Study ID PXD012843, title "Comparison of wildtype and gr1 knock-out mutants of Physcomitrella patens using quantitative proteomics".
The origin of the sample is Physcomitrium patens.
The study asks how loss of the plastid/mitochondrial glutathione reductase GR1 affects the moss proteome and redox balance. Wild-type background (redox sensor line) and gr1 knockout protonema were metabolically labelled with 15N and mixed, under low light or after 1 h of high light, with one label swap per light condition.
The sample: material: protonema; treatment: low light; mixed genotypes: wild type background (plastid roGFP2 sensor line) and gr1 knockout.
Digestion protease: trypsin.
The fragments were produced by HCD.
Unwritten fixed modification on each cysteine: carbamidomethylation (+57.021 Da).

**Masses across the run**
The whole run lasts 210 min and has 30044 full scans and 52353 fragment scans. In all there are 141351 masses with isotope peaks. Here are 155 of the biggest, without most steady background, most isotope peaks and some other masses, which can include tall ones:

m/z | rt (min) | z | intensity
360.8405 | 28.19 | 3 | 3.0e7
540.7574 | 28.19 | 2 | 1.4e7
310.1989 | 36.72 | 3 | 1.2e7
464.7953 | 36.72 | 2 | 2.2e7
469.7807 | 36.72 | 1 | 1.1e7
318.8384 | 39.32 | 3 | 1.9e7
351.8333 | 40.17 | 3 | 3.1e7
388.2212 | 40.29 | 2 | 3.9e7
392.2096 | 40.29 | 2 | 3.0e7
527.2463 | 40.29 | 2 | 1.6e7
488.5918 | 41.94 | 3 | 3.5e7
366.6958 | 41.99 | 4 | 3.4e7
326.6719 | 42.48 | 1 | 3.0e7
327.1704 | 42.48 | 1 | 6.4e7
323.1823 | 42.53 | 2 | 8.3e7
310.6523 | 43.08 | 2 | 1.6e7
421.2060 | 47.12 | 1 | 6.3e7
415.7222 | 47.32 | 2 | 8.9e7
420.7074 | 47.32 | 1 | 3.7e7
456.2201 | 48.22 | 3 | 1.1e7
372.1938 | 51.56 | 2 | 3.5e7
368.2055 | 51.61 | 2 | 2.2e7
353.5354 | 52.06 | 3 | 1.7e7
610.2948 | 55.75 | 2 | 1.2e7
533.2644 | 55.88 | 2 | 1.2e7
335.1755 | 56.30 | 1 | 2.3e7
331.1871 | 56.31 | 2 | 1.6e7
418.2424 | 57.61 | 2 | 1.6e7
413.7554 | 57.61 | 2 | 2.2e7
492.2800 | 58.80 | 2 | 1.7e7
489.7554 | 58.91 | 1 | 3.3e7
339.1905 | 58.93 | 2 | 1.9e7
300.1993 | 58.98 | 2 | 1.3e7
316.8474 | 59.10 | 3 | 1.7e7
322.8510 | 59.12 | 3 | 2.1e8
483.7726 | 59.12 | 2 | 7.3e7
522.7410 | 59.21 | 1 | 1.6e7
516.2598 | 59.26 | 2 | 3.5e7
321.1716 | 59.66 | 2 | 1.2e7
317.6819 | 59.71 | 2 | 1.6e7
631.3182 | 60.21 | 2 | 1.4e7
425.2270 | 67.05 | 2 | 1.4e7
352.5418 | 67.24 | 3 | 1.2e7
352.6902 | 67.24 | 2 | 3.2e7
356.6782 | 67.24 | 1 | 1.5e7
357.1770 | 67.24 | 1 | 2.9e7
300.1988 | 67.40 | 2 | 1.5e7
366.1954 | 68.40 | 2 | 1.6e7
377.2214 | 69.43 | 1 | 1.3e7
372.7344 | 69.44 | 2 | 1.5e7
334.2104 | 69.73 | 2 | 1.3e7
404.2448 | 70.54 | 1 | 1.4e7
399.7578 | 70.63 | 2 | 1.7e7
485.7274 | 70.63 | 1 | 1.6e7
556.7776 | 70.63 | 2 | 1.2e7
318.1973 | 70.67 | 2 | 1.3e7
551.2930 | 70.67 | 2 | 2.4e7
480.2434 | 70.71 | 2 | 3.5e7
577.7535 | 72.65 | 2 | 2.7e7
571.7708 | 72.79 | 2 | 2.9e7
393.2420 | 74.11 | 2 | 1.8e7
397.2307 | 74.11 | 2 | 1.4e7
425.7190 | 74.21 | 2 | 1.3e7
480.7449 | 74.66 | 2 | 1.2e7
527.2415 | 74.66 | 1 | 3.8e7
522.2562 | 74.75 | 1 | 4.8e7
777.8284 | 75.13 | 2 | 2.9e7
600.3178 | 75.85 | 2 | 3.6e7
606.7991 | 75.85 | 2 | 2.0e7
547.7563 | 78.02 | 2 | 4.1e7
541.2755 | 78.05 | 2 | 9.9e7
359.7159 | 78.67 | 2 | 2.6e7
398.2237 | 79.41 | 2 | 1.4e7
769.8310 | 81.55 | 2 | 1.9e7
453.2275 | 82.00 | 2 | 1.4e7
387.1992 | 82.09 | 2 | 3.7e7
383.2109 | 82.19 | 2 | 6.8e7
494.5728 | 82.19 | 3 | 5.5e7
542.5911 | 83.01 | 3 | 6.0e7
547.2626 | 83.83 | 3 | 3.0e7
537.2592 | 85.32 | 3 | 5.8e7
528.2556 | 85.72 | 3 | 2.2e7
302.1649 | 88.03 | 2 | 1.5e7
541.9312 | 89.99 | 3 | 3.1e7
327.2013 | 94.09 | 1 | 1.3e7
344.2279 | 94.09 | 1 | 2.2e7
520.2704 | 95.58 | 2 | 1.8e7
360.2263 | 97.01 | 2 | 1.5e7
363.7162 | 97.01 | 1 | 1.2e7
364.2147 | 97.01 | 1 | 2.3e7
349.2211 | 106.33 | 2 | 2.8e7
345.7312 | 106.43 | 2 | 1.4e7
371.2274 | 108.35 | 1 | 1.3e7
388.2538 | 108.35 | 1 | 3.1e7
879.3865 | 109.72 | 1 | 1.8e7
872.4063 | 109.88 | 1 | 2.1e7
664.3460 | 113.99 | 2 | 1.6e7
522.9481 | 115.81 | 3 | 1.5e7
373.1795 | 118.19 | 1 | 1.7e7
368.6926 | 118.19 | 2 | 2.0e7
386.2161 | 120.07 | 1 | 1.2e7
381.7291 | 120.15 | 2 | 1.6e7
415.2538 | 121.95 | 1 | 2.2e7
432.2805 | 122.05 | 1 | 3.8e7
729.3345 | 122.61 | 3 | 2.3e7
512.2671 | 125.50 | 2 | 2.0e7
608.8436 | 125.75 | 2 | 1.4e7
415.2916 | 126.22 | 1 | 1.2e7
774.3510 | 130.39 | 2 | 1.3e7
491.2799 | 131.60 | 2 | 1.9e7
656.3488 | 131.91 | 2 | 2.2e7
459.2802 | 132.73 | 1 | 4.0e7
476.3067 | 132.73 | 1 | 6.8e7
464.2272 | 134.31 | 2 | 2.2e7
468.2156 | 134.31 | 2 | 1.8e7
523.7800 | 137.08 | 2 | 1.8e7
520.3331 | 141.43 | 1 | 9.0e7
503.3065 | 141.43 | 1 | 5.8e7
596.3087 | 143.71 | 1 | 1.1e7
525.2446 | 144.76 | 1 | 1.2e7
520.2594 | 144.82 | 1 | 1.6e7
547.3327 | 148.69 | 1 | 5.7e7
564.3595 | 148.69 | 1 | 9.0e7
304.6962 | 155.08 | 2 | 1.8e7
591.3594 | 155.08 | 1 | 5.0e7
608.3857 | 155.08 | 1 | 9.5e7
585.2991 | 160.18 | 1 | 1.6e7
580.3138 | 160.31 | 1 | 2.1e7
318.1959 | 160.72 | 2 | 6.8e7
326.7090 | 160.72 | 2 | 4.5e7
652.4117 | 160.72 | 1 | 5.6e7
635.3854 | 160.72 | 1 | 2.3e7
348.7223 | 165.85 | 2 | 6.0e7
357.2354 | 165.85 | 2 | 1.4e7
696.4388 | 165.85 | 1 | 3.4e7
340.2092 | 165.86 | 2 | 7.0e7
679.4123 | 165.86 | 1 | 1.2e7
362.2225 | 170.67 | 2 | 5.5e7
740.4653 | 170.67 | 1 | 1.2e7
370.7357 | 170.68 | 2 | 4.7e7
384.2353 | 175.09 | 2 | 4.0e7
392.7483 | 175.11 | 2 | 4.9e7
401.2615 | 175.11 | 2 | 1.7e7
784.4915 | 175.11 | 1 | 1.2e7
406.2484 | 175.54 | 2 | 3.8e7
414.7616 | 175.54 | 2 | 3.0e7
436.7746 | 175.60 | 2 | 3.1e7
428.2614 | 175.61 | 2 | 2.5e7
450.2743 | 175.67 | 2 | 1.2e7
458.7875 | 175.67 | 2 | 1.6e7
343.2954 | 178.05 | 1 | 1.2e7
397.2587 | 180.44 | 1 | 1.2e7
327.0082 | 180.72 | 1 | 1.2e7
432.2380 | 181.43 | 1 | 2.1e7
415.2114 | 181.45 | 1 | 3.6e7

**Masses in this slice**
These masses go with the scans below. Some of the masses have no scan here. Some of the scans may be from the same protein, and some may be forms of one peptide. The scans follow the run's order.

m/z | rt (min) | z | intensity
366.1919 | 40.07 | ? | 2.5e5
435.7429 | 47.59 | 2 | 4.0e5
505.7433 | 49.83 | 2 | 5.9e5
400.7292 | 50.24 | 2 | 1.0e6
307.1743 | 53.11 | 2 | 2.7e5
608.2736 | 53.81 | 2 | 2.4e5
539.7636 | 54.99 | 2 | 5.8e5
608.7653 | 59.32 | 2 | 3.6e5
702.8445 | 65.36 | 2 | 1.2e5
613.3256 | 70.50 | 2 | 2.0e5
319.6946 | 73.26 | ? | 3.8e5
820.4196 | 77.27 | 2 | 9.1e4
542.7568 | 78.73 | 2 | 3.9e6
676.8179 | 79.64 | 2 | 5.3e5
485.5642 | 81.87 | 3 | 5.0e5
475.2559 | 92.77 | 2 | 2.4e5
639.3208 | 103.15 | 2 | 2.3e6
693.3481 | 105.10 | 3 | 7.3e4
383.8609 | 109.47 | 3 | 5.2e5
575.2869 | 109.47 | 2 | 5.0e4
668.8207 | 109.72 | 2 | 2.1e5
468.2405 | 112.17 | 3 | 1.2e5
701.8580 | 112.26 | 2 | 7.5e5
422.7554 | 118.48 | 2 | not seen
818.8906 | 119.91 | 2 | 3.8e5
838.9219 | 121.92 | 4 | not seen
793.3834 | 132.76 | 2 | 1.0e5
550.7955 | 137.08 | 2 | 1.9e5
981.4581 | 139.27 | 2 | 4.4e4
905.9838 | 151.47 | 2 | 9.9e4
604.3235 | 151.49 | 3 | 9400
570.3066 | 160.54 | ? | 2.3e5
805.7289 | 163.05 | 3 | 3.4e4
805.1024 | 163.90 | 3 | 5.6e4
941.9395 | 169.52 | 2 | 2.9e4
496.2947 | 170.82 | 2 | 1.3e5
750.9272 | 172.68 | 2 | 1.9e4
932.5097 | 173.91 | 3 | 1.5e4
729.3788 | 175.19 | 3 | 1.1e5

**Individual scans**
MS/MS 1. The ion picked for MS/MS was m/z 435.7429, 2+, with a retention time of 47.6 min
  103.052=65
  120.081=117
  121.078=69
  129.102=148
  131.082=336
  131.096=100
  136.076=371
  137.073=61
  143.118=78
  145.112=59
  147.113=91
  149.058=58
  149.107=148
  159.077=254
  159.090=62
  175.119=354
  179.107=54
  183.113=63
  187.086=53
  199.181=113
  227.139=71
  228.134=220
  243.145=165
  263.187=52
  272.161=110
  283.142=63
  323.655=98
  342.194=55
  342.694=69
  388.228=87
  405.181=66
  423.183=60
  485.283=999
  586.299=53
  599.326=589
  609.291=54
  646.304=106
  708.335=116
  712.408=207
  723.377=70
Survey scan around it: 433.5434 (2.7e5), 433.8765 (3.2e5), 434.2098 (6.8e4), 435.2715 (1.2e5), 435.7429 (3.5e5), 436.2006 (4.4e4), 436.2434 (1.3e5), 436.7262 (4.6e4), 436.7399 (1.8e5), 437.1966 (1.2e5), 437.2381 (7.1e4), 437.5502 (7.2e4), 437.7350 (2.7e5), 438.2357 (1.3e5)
Interpretation: SAINPGGVR
Assignment confidence: 99%
Lower-ranked matches: nothing close
Fragment annotation: [(175.119, "y1"), (388.228, "y4"), (485.283, "y5"), (243.145, "y5++"), (599.326, "y6"), (712.408, "y7"), (159.077, "b2"), (272.161, "b3"), (131.082, "a2"), (228.134, "internal IN")]

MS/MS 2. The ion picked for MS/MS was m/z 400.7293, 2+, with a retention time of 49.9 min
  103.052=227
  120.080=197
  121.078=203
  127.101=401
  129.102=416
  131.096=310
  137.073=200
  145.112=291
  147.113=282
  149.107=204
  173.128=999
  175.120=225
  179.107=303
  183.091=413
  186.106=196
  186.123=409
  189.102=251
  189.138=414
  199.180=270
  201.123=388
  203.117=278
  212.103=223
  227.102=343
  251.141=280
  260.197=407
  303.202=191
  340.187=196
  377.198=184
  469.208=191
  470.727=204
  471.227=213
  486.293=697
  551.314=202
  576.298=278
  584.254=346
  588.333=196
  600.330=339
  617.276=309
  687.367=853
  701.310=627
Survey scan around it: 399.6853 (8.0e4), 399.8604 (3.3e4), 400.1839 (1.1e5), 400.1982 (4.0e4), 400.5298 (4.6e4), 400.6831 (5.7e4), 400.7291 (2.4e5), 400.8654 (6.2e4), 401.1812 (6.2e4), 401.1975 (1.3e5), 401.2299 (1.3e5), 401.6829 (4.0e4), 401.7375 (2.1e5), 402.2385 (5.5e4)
Interpretation: LSNPELK
Assignment confidence: 85%
Lower-ranked matches: nothing close
Fragment annotation: [(147.113, "y1"), (260.197, "y2"), (486.293, "y4"), (600.330, "y5"), (687.367, "y6"), (201.123, "b2"), (129.102, "y1-H2O"), (173.128, "a2"), (340.187, "internal PEL")]

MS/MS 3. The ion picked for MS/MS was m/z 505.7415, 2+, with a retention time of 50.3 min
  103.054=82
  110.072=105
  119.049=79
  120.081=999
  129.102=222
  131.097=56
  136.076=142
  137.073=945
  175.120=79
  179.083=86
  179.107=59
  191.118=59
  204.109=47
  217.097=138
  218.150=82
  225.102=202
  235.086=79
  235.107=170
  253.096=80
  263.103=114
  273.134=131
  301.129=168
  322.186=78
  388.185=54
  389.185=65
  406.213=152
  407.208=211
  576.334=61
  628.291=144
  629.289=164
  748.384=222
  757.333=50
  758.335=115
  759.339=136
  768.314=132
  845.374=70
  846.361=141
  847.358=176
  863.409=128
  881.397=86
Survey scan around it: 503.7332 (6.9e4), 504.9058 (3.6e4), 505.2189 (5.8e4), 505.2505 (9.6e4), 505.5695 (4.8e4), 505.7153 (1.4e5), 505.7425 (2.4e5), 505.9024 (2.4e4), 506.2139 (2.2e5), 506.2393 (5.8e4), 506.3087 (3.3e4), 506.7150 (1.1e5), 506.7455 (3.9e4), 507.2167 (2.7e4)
Interpretation: FDGDSATVAK
Assignment confidence: 90%
Lower-ranked matches: nothing close
Fragment annotation: [(218.150, "y2"), (576.334, "y6"), (748.384, "y8"), (863.409, "y9"), (263.103, "b2"), (129.102, "y1-H2O"), (846.361, "b9-H2O"), (235.107, "a2"), (120.081, "imm(F)")]

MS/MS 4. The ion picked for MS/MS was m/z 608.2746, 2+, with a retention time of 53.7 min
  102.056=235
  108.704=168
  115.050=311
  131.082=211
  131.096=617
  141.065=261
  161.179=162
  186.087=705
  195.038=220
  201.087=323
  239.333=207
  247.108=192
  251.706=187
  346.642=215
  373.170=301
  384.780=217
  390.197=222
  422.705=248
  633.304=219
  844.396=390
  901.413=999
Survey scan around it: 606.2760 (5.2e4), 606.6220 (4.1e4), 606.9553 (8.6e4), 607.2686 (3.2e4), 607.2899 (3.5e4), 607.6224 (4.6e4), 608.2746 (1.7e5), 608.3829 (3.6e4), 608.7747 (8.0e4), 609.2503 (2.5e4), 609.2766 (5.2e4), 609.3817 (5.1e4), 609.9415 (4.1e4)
Interpretation: GGAEGPNGWNEK
Assignment confidence: 99%
Lower-ranked matches: nothing close
Fragment annotation: [(390.197, "y3"), (633.304, "y5"), (844.396, "y7"), (422.705, "y7++"), (901.413, "y8"), (115.050, "b2"), (186.087, "b3"), (373.170, "y3-NH3"), (201.087, "internal AE"), (102.056, "imm(E)")]

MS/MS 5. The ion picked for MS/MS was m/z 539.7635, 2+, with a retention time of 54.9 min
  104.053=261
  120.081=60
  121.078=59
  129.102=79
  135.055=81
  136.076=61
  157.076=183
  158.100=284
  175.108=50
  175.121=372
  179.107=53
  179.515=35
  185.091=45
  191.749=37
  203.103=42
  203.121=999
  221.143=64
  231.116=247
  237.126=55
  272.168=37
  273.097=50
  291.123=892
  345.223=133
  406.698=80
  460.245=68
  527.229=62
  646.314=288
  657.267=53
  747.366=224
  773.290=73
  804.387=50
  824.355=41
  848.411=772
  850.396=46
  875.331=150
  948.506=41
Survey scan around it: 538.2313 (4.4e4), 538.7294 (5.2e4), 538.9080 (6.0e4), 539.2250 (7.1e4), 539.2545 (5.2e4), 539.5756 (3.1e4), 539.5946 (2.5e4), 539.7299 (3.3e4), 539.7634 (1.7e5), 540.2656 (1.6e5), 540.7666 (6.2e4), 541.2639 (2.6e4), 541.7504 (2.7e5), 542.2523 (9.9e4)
Interpretation: MVTTGEDVAR
Assignment confidence: 99%
Lower-ranked matches: nothing close
Fragment annotation: [(175.121, "y1"), (345.223, "y3"), (460.245, "y4"), (646.314, "y6"), (747.366, "y7"), (848.411, "y8"), (231.116, "b2"), (203.121, "a2"), (175.108, "internal TT-CO"), (185.091, "internal TT-H2O"), (203.103, "internal TT"), (104.053, "imm(M)")]

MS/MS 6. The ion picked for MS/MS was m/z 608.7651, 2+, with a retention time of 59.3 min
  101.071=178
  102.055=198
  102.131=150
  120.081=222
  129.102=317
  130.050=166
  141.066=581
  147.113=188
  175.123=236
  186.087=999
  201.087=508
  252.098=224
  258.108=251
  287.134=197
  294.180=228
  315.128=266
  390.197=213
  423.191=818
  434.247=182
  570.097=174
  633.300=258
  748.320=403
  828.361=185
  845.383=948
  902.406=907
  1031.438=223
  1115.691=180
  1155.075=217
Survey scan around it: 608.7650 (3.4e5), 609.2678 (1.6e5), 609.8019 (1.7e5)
Relative to scan 4, this peptide measures about 0.98 Da heavier. The peaks in common include scan 4's b3, y3 and y5. Moved by the same mass, divided by the ion's charge: scan 4's y7 to 845.383, y7++ to 423.191, y8 to 902.406.
Interpretation: GGAEGPN[Deamidated]GWNEK
Assignment confidence: 98%
Lower-ranked matches: nothing close
Fragment annotation: [(147.113, "y1"), (390.197, "y3"), (633.300, "y5"), (748.320, "y6"), (845.383, "y7"), (423.191, "y7++"), (902.406, "y8"), (1031.438, "y9"), (186.087, "b3"), (315.128, "b4"), (129.102, "y1-H2O"), (828.361, "y7-NH3"), (287.134, "a4"), (201.087, "internal AE"), (258.108, "internal GAE"), (102.055, "imm(E)")]

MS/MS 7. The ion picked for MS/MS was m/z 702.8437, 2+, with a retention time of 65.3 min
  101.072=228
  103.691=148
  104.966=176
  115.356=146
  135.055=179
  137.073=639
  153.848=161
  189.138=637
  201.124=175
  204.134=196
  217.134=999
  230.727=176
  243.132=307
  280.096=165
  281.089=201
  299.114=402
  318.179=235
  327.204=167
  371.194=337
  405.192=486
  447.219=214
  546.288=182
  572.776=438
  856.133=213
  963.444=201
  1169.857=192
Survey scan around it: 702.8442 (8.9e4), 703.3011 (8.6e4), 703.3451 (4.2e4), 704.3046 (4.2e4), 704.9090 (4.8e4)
Interpretation: LEQACVGTVENGK
Assignment confidence: 99%
Lower-ranked matches: nothing close
Fragment annotation: [(204.134, "y2"), (318.179, "y3"), (447.219, "y4"), (546.288, "y5"), (963.444, "y9"), (243.132, "b2"), (371.194, "b3"), (572.776, "y11-H2O++"), (101.072, "imm(Q)")]

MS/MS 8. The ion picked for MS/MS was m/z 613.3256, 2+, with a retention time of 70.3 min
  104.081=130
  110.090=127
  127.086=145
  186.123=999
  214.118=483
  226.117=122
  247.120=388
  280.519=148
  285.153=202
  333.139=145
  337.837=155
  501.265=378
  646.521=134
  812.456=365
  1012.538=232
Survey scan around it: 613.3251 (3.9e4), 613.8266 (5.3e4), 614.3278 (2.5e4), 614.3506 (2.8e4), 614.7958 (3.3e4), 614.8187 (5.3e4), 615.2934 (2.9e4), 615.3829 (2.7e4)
Interpretation: NVAEPLTPEQK
Assignment confidence: 90%
Lower-ranked matches: nothing close
Fragment annotation: [(501.265, "y4"), (812.456, "y7"), (1012.538, "y9"), (214.118, "b2"), (285.153, "b3"), (186.123, "a2")]

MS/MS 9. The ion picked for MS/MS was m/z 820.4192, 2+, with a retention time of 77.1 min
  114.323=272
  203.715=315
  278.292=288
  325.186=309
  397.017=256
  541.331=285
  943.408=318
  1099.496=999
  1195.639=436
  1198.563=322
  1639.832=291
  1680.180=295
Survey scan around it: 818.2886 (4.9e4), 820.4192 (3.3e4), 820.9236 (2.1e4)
Interpretation: LGATVVGVSGDSPESHK
Assignment confidence: 60%
Lower-ranked matches: nothing close
Fragment annotation: [(943.408, "y9"), (1099.496, "y11"), (1198.563, "y12"), (541.331, "b6"), (325.186, "b4-H2O"), (1639.832, "parent")]

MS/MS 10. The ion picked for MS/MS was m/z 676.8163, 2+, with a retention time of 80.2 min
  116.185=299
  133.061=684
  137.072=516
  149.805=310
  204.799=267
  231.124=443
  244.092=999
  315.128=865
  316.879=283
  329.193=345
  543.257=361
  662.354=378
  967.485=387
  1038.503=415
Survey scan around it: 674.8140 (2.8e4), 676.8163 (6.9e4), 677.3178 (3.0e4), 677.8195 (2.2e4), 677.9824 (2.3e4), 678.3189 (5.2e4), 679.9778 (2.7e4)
Interpretation: DQAASAM[Oxidation]GIYGPR
Assignment confidence: 90%
Lower-ranked matches: nothing close
Fragment annotation: [(329.193, "y3"), (662.354, "y6"), (1038.503, "y10"), (244.092, "b2"), (315.128, "b3")]

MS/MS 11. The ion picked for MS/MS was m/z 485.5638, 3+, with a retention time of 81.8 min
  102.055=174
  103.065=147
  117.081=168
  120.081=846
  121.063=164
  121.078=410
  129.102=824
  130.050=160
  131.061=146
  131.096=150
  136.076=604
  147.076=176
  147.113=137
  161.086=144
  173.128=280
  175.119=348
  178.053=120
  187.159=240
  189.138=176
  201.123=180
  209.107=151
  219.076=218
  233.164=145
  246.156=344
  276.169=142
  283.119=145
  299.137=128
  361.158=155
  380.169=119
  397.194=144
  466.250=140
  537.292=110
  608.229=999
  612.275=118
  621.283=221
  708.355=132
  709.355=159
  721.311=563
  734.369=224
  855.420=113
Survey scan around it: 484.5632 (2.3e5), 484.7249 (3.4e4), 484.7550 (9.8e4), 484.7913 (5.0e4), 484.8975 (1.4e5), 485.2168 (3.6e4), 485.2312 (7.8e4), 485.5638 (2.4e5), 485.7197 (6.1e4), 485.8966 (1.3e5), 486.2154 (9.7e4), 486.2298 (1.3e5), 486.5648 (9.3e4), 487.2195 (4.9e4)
Interpretation: EM[Oxidation]AYIPLDEETK
Assignment confidence: 45%
Lower-ranked matches: nothing close
Fragment annotation: [(147.113, "y1"), (621.283, "y5"), (734.369, "y6"), (721.311, "b6"), (129.102, "y1-H2O"), (102.055, "a1"), (136.076, "imm(Y)")]

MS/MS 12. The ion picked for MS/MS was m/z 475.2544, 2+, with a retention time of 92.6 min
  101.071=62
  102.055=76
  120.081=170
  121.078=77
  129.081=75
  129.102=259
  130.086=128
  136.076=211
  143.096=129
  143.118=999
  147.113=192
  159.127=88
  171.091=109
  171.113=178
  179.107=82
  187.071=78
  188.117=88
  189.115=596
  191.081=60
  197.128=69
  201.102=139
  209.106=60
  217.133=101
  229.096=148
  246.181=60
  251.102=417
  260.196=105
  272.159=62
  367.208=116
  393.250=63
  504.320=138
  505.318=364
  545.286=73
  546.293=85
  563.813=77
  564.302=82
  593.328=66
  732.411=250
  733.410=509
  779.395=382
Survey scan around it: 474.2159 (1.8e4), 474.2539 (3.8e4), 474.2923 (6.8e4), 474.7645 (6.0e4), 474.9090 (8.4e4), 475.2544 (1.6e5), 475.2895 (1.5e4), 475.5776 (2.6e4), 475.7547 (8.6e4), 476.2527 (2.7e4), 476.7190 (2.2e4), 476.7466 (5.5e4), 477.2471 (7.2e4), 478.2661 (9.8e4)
Interpretation: GLGEAEFVK
Assignment confidence: 99%
Lower-ranked matches: nothing close
Fragment annotation: [(147.113, "y1"), (246.181, "y2"), (393.250, "y3"), (593.328, "y5"), (779.395, "y7"), (171.113, "b2"), (129.102, "y1-H2O"), (130.086, "y1-NH3"), (143.118, "a2"), (102.055, "imm(E)"), (120.081, "imm(F)")]

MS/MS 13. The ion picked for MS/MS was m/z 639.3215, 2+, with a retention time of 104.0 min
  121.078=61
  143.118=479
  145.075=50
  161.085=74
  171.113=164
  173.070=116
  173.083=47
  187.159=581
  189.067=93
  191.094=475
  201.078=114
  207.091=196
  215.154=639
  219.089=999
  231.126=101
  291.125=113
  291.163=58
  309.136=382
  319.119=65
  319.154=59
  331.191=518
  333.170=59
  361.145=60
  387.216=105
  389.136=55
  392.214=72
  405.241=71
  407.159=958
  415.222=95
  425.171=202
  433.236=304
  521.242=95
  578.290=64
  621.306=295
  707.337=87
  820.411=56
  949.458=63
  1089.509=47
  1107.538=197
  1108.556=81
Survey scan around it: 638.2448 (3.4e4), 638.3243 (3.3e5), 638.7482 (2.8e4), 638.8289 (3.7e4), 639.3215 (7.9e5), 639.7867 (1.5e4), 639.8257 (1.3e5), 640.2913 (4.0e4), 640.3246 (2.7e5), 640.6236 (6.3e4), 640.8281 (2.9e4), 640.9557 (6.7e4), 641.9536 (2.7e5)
Interpretation: AVGTEIEWTSGK
Assignment confidence: 99%
Lower-ranked matches: nothing close
Fragment annotation: [(291.163, "y3"), (392.214, "y4"), (578.290, "y5"), (707.337, "y6"), (820.411, "y7"), (949.458, "y8"), (1107.538, "y10"), (171.113, "b2"), (1089.509, "y10-H2O"), (143.118, "a2")]

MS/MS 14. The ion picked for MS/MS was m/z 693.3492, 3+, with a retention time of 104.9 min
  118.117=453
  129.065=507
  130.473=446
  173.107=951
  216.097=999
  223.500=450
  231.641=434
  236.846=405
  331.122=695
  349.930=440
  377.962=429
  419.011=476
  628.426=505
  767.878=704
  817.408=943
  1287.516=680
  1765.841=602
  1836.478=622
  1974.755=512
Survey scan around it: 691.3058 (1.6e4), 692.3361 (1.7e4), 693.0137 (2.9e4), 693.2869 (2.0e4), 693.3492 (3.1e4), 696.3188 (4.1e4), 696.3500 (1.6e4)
Interpretation: TNDIVNM[Oxidation]QITERDEAALK selected as M+1
Assignment confidence: 60%
Lower-ranked matches: nothing close
Fragment annotation: [(767.878, "y13++"), (817.408, "y14++"), (216.097, "b2"), (331.122, "b3")]

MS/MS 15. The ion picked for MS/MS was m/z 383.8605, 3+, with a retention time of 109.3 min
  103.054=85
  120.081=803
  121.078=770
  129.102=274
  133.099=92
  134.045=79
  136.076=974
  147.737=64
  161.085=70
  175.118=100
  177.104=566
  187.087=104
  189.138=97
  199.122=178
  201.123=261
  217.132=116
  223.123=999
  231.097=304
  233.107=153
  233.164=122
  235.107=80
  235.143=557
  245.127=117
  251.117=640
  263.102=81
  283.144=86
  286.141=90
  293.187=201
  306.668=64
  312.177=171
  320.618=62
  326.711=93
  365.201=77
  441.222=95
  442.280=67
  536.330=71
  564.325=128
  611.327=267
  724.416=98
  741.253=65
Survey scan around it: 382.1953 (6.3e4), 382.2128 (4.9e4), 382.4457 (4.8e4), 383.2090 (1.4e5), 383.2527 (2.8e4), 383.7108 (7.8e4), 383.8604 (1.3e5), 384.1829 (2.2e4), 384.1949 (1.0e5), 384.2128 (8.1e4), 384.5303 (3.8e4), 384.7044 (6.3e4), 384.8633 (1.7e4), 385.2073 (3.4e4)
Interpretation: YFDLGIEHR
Assignment confidence: 98%
Lower-ranked matches: nothing close
Fragment annotation: [(175.118, "y1"), (312.177, "y2"), (441.222, "y3"), (611.327, "y5"), (724.416, "y6"), (283.144, "a2"), (286.141, "internal DLG"), (120.081, "imm(F)"), (136.076, "imm(Y)")]

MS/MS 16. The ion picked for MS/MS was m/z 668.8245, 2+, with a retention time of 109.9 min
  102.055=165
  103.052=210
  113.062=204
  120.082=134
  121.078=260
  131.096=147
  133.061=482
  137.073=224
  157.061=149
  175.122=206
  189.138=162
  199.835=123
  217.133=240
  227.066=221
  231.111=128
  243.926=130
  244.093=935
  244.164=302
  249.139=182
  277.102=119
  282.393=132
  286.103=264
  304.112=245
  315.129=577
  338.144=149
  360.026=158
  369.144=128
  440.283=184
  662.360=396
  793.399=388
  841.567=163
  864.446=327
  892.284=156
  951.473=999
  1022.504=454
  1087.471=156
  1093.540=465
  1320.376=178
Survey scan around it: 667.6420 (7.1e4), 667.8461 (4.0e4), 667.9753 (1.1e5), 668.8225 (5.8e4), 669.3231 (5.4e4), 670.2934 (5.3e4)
Against scan 10, this peptide measures about 15.98 Da lighter. Recurring here: scan 10's b2, b3 and y6. Shifted by that mass: that scan's y10 to 1022.504.
Interpretation: DQAASAMGIYGPR
Assignment confidence: 90%
Lower-ranked matches: nothing close
Fragment annotation: [(175.122, "y1"), (662.360, "y6"), (793.399, "y7"), (864.446, "y8"), (951.473, "y9"), (1022.504, "y10"), (1093.540, "y11"), (244.093, "b2"), (315.129, "b3"), (227.066, "b2-NH3"), (369.144, "b4-NH3")]

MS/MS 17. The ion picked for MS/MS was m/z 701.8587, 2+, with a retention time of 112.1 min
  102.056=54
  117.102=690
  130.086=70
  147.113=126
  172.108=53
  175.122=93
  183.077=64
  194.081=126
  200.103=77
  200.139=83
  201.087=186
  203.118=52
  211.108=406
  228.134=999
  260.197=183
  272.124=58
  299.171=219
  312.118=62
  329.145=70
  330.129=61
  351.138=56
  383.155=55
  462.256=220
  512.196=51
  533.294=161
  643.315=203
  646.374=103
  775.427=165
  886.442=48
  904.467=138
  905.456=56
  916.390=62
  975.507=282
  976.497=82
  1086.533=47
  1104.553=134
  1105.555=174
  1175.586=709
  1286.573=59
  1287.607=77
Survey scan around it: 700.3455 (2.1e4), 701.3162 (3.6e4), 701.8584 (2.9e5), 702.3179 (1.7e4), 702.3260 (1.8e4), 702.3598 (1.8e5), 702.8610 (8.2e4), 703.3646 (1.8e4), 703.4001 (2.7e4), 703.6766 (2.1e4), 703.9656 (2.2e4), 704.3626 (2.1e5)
Interpretation: VQAEAEELASDIK
Assignment confidence: 99%
Lower-ranked matches: nothing close
Fragment annotation: [(147.113, "y1"), (260.197, "y2"), (462.256, "y4"), (533.294, "y5"), (646.374, "y6"), (775.427, "y7"), (904.467, "y8"), (975.507, "y9"), (1104.553, "y10"), (1175.586, "y11"), (228.134, "b2"), (299.171, "b3"), (130.086, "y1-NH3"), (886.442, "y8-H2O"), (1086.533, "y10-H2O"), (643.315, "y12-H2O++"), (211.108, "b2-NH3"), (200.139, "a2"), (172.108, "internal QA-CO"), (183.077, "internal AE-H2O"), (200.103, "internal QA"), (201.087, "internal AE"), (272.124, "internal AEA"), (312.118, "internal EAE-H2O"), (329.145, "internal QAE"), (330.129, "internal EAE"), (102.056, "imm(E)"), (1105.555, "y10 isotope")]

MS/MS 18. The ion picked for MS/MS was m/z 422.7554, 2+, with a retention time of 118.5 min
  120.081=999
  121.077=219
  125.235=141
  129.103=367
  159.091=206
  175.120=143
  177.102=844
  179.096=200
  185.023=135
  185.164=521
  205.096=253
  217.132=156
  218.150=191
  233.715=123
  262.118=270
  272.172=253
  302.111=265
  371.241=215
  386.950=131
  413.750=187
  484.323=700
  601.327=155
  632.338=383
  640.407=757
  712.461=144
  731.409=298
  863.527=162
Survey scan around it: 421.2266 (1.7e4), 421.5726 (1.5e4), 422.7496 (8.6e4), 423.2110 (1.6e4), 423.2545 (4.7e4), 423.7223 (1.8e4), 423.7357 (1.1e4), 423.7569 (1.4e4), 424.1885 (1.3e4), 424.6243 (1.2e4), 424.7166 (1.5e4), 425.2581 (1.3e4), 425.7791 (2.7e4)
Interpretation: GFGVLVPR
Assignment confidence: 99%
Lower-ranked matches: nothing close
Fragment annotation: [(175.120, "y1"), (272.172, "y2"), (371.241, "y3"), (484.323, "y4"), (640.407, "y6"), (205.096, "b2"), (262.118, "b3"), (177.102, "a2"), (413.750, "parent-H2O++"), (120.081, "imm(F)")]

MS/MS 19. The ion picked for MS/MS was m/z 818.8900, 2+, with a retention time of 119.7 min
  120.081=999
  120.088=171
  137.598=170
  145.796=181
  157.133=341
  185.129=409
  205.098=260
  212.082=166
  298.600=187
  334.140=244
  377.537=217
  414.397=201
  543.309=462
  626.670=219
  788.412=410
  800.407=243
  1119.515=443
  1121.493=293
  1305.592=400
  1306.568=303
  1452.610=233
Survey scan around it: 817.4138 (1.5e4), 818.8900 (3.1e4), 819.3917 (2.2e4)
Interpretation: LAFGESDEASSPDALK
Assignment confidence: 90%
Lower-ranked matches: nothing close
Fragment annotation: [(543.309, "y5"), (788.412, "y8"), (1119.515, "y11"), (1305.592, "y13"), (185.129, "b2"), (1306.568, "b13"), (157.133, "a2"), (205.098, "internal FG"), (334.140, "internal FGE"), (120.081, "imm(F)")]

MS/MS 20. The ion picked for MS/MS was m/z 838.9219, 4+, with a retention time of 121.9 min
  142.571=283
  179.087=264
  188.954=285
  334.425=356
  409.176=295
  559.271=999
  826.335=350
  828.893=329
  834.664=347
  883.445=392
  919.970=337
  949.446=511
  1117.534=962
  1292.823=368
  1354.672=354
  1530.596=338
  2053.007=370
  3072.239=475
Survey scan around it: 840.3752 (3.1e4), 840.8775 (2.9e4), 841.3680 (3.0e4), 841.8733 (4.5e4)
Interpretation: RSDIVNGVVDVEAPKGEAPEATPASEEGAETVK selected as M+1
Assignment confidence: 60%
Lower-ranked matches: nothing close
Fragment annotation: [(949.446, "y9"), (1117.534, "y11"), (559.271, "y11++")]

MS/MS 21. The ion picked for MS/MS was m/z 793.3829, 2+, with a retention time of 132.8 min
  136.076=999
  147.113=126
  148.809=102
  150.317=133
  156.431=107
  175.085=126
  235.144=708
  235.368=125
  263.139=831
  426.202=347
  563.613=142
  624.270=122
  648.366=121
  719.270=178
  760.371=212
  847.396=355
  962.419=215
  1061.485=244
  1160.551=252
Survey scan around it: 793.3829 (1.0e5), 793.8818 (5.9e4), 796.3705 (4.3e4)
Interpretation: VYYVVDSPTNDWK
Assignment confidence: 99%
Lower-ranked matches: nothing close
Fragment annotation: [(147.113, "y1"), (760.371, "y6"), (847.396, "y7"), (962.419, "y8"), (1061.485, "y9"), (1160.551, "y10"), (263.139, "b2"), (426.202, "b3"), (235.144, "a2"), (136.076, "imm(Y)")]

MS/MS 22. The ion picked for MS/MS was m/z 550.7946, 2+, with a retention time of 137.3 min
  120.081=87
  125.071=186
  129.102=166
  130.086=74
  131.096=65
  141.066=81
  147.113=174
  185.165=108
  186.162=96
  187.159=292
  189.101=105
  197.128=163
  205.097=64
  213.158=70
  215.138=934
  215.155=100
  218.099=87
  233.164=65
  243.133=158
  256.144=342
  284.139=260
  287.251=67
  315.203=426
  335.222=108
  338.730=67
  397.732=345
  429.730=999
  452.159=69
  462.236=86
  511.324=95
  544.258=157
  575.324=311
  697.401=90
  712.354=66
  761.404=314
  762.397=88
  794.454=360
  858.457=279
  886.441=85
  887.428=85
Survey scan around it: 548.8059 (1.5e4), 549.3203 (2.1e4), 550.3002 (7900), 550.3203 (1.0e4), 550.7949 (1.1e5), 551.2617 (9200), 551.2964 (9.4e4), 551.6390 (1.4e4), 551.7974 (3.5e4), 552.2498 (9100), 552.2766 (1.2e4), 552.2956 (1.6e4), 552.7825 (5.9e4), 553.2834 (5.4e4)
Interpretation: ELPWLM[Oxidation]PAK
Assignment confidence: 99%
Lower-ranked matches: nothing close
Fragment annotation: [(147.113, "y1"), (315.203, "y3"), (462.236, "y4"), (575.324, "y5"), (761.404, "y6"), (858.457, "y7"), (429.730, "y7++"), (243.133, "b2"), (129.102, "y1-H2O"), (130.086, "y1-NH3"), (511.324, "y5-CH4SO"), (697.401, "y6-CH4SO"), (794.454, "y7-CH4SO"), (397.732, "y7-CH4SO++"), (215.138, "a2"), (256.144, "internal PW-CO"), (284.139, "internal PW"), (544.258, "internal PWLM[Oxidation]"), (712.354, "internal PWLM[Oxidation]PA")]

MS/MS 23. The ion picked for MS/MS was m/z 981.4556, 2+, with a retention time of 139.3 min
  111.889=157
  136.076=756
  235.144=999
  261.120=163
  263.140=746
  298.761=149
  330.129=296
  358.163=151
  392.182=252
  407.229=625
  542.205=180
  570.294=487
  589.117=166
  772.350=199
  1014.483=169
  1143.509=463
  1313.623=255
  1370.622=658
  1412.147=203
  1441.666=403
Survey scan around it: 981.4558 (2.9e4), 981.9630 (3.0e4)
Interpretation: YVEEAGGLELESDYPYK
Assignment confidence: 99%
Lower-ranked matches: nothing close
Fragment annotation: [(407.229, "y3"), (570.294, "y4"), (772.350, "y6"), (1014.483, "y8"), (1143.509, "y9"), (1313.623, "y11"), (1370.622, "y12"), (1441.666, "y13"), (263.140, "b2"), (392.182, "b3"), (235.144, "a2"), (330.129, "internal EEA"), (358.163, "internal VEE"), (136.076, "imm(Y)")]

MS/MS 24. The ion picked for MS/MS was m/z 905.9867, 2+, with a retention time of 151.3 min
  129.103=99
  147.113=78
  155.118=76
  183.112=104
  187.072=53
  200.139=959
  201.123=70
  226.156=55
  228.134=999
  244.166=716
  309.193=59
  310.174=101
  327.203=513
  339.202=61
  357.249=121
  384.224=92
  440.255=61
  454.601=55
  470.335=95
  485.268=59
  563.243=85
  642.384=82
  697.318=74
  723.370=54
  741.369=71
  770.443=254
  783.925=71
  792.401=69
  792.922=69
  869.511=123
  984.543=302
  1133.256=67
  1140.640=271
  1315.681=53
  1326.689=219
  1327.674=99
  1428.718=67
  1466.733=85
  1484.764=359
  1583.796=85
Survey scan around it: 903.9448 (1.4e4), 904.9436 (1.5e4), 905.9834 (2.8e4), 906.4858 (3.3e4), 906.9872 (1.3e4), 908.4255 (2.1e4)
Interpretation: NLVGTGEGVDVGAGDLLPK
Assignment confidence: 99%
Lower-ranked matches: nothing close
Fragment annotation: [(147.113, "y1"), (244.166, "y2"), (357.249, "y3"), (470.335, "y4"), (642.384, "y6"), (770.443, "y8"), (869.511, "y9"), (984.543, "y10"), (1140.640, "y12"), (1326.689, "y14"), (1484.764, "y16"), (228.134, "b2"), (327.203, "b3"), (384.224, "b4"), (485.268, "b5"), (129.103, "y1-H2O"), (226.156, "y2-H2O"), (309.193, "b3-H2O"), (310.174, "b3-NH3"), (200.139, "a2"), (187.072, "internal GE")]

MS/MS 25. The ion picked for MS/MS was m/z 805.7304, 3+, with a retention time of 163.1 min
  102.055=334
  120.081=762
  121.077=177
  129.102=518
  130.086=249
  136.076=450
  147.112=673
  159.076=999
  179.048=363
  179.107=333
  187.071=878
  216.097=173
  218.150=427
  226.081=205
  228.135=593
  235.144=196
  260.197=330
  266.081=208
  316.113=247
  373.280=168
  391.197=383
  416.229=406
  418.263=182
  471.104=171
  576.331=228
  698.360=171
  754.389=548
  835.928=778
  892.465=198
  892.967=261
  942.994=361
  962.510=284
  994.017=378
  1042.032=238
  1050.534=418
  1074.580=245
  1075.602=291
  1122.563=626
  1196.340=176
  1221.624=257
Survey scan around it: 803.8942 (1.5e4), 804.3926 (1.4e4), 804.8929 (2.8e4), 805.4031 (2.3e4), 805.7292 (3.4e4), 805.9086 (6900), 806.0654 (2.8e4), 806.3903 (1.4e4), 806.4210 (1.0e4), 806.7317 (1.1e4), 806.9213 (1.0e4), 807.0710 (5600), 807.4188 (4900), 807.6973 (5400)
Interpretation: DAENTTLYILDRFDGDSATVAK
Assignment confidence: 90%
Lower-ranked matches: nothing close
Fragment annotation: [(147.112, "y1"), (218.150, "y2"), (418.263, "y4"), (576.331, "y6"), (754.389, "y14++"), (835.928, "y15++"), (892.465, "y16++"), (942.994, "y17++"), (1050.534, "y19++"), (187.071, "b2"), (316.113, "b3"), (129.102, "y1-H2O"), (130.086, "y1-NH3"), (1042.032, "y19-NH3++"), (159.076, "a2"), (216.097, "internal NT"), (102.055, "imm(E)"), (120.081, "imm(F)"), (136.076, "imm(Y)"), (892.967, "y16++ isotope")]

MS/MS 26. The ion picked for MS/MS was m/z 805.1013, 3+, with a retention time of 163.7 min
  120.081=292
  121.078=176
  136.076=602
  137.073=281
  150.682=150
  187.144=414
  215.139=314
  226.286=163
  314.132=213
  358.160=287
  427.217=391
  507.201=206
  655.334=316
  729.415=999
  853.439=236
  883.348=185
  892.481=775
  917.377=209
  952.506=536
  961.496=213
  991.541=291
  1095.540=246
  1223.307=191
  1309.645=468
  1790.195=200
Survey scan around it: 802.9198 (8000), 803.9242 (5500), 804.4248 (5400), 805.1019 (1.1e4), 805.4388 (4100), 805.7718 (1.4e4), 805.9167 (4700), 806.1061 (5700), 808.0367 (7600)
Interpretation: TLTTVHEAVLEDLVYPSEIVGK
Assignment confidence: 90%
Lower-ranked matches: nothing close
Fragment annotation: [(729.415, "y7"), (892.481, "y8"), (991.541, "y9"), (215.139, "b2"), (853.439, "b8"), (427.217, "b8++"), (952.506, "b9"), (1309.645, "b12"), (655.334, "b12++"), (187.144, "a2"), (314.132, "internal PSE"), (358.160, "internal LED"), (136.076, "imm(Y)")]

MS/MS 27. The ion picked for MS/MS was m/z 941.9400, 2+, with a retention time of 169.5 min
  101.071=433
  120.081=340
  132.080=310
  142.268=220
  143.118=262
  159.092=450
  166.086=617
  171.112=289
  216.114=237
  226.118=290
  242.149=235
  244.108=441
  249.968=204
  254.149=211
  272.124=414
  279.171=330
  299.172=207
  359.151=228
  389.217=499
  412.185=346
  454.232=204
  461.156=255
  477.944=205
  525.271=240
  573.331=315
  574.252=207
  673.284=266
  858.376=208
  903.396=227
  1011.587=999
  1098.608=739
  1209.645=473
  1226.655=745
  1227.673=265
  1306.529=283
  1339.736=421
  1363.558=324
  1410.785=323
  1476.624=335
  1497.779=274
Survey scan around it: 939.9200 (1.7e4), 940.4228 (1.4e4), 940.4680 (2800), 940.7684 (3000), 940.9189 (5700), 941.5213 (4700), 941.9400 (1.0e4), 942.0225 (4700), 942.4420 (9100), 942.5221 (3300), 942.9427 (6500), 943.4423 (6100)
Interpretation: GWGCITDKDSADGLQLF
Assignment confidence: 99%
Lower-ranked matches: nothing close
Fragment annotation: [(166.086, "y1"), (279.171, "y2"), (244.108, "b2"), (461.156, "b4"), (574.252, "b5"), (1306.529, "b12"), (1363.558, "b13"), (1476.624, "b14"), (389.217, "y3-H2O"), (673.284, "b13-H2O++"), (216.114, "a2"), (299.172, "internal GLQ"), (101.071, "imm(Q)"), (120.081, "imm(F)"), (159.092, "imm(W)")]

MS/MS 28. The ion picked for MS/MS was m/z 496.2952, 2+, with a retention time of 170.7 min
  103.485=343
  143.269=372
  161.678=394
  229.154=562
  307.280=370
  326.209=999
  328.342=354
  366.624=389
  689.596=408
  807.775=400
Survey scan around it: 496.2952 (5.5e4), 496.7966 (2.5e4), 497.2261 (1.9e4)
Interpretation: LAVGDPLPPL
Assignment confidence: 60%
Lower-ranked matches: nothing close
Fragment annotation: [(229.154, "y2"), (326.209, "y3")]

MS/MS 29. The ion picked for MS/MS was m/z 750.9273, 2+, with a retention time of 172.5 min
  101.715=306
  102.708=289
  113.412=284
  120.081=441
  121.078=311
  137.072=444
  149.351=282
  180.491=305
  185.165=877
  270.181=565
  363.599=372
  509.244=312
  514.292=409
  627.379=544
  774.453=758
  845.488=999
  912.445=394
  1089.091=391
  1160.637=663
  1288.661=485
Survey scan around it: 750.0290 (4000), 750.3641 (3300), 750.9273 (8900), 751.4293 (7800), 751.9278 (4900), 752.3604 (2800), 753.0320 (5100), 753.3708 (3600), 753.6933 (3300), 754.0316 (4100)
Interpretation: VLGADSLAFLPLER
Assignment confidence: 90%
Lower-ranked matches: nothing close
Fragment annotation: [(514.292, "y4"), (627.379, "y5"), (774.453, "y6"), (845.488, "y7"), (1160.637, "y10"), (270.181, "b3"), (185.165, "a2"), (120.081, "imm(F)")]

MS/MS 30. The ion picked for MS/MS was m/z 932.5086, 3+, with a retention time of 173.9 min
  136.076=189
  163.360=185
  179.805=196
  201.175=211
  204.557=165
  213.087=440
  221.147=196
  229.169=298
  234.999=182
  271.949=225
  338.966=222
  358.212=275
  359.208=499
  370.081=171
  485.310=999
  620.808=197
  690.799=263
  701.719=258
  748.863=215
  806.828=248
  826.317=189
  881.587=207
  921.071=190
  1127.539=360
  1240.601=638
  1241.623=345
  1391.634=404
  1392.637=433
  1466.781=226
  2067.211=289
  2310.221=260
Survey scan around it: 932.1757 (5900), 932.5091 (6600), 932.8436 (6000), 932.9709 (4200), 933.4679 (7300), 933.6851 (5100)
Interpretation: LRDEIEQDQIPDIYGGALALVPIQK selected as M+1
Assignment confidence: 60%
Lower-ranked matches: nothing close
Fragment annotation: [(485.310, "y4"), (881.587, "y8"), (1127.539, "b9"), (1240.601, "b10"), (620.808, "b10++"), (2310.221, "b21"), (136.076, "imm(Y)")]

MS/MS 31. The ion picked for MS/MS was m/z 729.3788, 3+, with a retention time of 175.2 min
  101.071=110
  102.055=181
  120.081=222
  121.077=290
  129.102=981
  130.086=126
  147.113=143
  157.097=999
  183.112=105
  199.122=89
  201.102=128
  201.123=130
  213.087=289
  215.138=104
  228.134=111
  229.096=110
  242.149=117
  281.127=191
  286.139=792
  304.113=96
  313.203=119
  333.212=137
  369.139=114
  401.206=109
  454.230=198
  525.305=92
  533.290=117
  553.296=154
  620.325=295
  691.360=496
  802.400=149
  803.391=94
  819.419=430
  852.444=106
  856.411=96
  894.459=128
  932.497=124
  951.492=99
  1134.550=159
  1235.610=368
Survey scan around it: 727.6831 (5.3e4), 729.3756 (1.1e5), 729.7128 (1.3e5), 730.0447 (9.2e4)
Interpretation: GVELPDLGAVTSDIQASAESVK
Assignment confidence: 99%
Lower-ranked matches: nothing close
Fragment annotation: [(147.113, "y1"), (333.212, "y3"), (533.290, "y5"), (620.325, "y6"), (691.360, "y7"), (819.419, "y8"), (932.497, "y9"), (1134.550, "y11"), (1235.610, "y12"), (894.459, "y18++"), (157.097, "b2"), (286.139, "b3"), (852.444, "b9"), (130.086, "y1-NH3"), (802.400, "y8-NH3"), (401.206, "y8-H2O++"), (129.102, "a2"), (183.112, "internal VT-H2O"), (201.123, "internal VT"), (213.087, "internal PD"), (228.134, "internal GAV"), (242.149, "internal IQ"), (304.113, "internal TSD"), (454.230, "internal PDLGA"), (553.296, "internal PDLGAV"), (101.071, "imm(Q)"), (102.055, "imm(E)")]

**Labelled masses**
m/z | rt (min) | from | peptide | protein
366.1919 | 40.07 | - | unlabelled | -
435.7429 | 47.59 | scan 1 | SAINPGGVR | Serine hydroxymethyltransferase (A0A2K1JKC8)
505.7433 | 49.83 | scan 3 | FDGDSATVAK | Rhodanese domain-containing protein (A9SUK7)
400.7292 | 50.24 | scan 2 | LSNPELK | Rhodanese domain-containing protein (A9SUK7)
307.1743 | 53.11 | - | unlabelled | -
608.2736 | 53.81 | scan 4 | GGAEGPNGWNEK | Rhodanese domain-containing protein (A9SUK7)
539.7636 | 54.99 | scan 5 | MVTTGEDVAR | Uncharacterized protein (A9SPQ2)
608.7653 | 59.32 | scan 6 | GGAEGPN[Deamidated]GWNEK | Rhodanese domain-containing protein (A9SUK7)
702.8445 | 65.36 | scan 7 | LEQACVGTVENGK | Isocitrate dehydrogenase [NADP] (A9TJK1)
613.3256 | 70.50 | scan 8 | NVAEPLTPEQK | glycine--tRNA ligase (A0A2K1KE97)
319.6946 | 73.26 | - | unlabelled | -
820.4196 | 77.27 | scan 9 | LGATVVGVSGDSPESHK (uncertain) | thioredoxin-dependent peroxiredoxin (A0A2K1IDG0), if the peptide is right
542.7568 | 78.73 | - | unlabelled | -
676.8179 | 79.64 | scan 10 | DQAASAM[Oxidation]GIYGPR | Sedoheptulose-1,7-bisphosphatase, chloroplastic (A0A2K1KIH9)
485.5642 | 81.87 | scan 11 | EM[Oxidation]AYIPLDEETK (only a guess) | ADP,ATP carrier protein (A0A2K1KEY8), if the peptide is right
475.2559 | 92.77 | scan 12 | GLGEAEFVK | Serine hydroxymethyltransferase (A0A2K1JKC8)
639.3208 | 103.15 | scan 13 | AVGTEIEWTSGK | Nucleosome assembly protein (A0A2K1KTH6)
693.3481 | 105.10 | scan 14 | TNDIVNM[Oxidation]QITERDEAALK selected as M+1 (uncertain) | Nucleosome assembly protein (A0A2K1KTH6), if the peptide is right
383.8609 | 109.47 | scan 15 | YFDLGIEHR | Isocitrate dehydrogenase [NADP] (A9TJK1)
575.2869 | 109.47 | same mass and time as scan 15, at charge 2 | YFDLGIEHR | Isocitrate dehydrogenase [NADP] (A9TJK1)
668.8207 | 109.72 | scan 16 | DQAASAMGIYGPR | Sedoheptulose-1,7-bisphosphatase, chloroplastic (A0A2K1KIH9)
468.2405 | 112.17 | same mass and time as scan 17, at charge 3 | VQAEAEELASDIK | Rhodanese domain-containing protein (A9SUK7)
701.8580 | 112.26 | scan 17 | VQAEAEELASDIK | Rhodanese domain-containing protein (A9SUK7)
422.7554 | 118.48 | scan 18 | GFGVLVPR | Protoporphyrinogen oxidase (A0A2K1L6T5)
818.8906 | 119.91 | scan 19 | LAFGESDEASSPDALK | Uncharacterized protein (A9SPQ2)
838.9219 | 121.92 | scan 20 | RSDIVNGVVDVEAPKGEAPEATPASEEGAETVK selected as M+1 (uncertain) | Nucleosome assembly protein (A0A2K1KTH6), if the peptide is right
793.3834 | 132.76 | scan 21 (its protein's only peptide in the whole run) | VYYVVDSPTNDWK | cytochrome-b5 reductase (A0A2K1KNZ2) (rests on one peptide)
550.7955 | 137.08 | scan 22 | ELPWLM[Oxidation]PAK | Rhodanese domain-containing protein (A9SUK7)
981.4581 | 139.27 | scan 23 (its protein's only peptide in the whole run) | YVEEAGGLELESDYPYK | Uncharacterized protein (A9TTL3) (rests on one peptide)
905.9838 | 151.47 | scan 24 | NLVGTGEGVDVGAGDLLPK | Rhodanese domain-containing protein (A9SUK7)
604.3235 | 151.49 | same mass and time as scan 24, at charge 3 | NLVGTGEGVDVGAGDLLPK | Rhodanese domain-containing protein (A9SUK7)
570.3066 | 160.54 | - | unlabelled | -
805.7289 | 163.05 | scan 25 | DAENTTLYILDRFDGDSATVAK | Rhodanese domain-containing protein (A9SUK7)
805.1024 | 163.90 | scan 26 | TLTTVHEAVLEDLVYPSEIVGK | 40S ribosomal protein S7 (A9T1N9)
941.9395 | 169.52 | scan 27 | GWGCITDKDSADGLQLF | Dirigent protein (A0A2K1JFW9)
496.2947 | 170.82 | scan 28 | LAVGDPLPPL (uncertain) | thioredoxin-dependent peroxiredoxin (A0A2K1IDG0), if the peptide is right
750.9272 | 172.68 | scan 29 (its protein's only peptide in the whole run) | VLGADSLAFLPLER | amidophosphoribosyltransferase (A0A2K1KWS4) (rests on one peptide)
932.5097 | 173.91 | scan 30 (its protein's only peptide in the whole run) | LRDEIEQDQIPDIYGGALALVPIQK selected as M+1 (uncertain) | CRAL-TRIO domain-containing protein (A0A2K1KAX3), if the peptide is right (rests on one peptide)
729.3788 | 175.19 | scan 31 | GVELPDLGAVTSDIQASAESVK | Rhodanese domain-containing protein (A9SUK7)

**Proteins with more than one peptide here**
- Scans 1 and 12: 2 peptides of Serine hydroxymethyltransferase (LOC112290357, A0A2K1JKC8). These scans cover residues 446-454 and 464-472 of its 541 residues.
- Scans 2, 3, 4, 6, 17, 22, 24, 25 and 31: 8 peptides of Rhodanese domain-containing protein (LOC112287651, A9SUK7). These scans cover residues 160-166, 215-236, 251-271, 282-300, 423-444 and 472-484 of its 567 residues.
- Scans 5 and 19: 2 peptides of Uncharacterized protein (LOC112276819, A9SPQ2). These scans cover residues 4-19 and 120-129 of its 251 residues.
- Scans 7 and 15: 2 peptides of Isocitrate dehydrogenase [NADP] (LOC112287777, A9TJK1). These scans cover residues 43-51 and 362-374 of its 411 residues.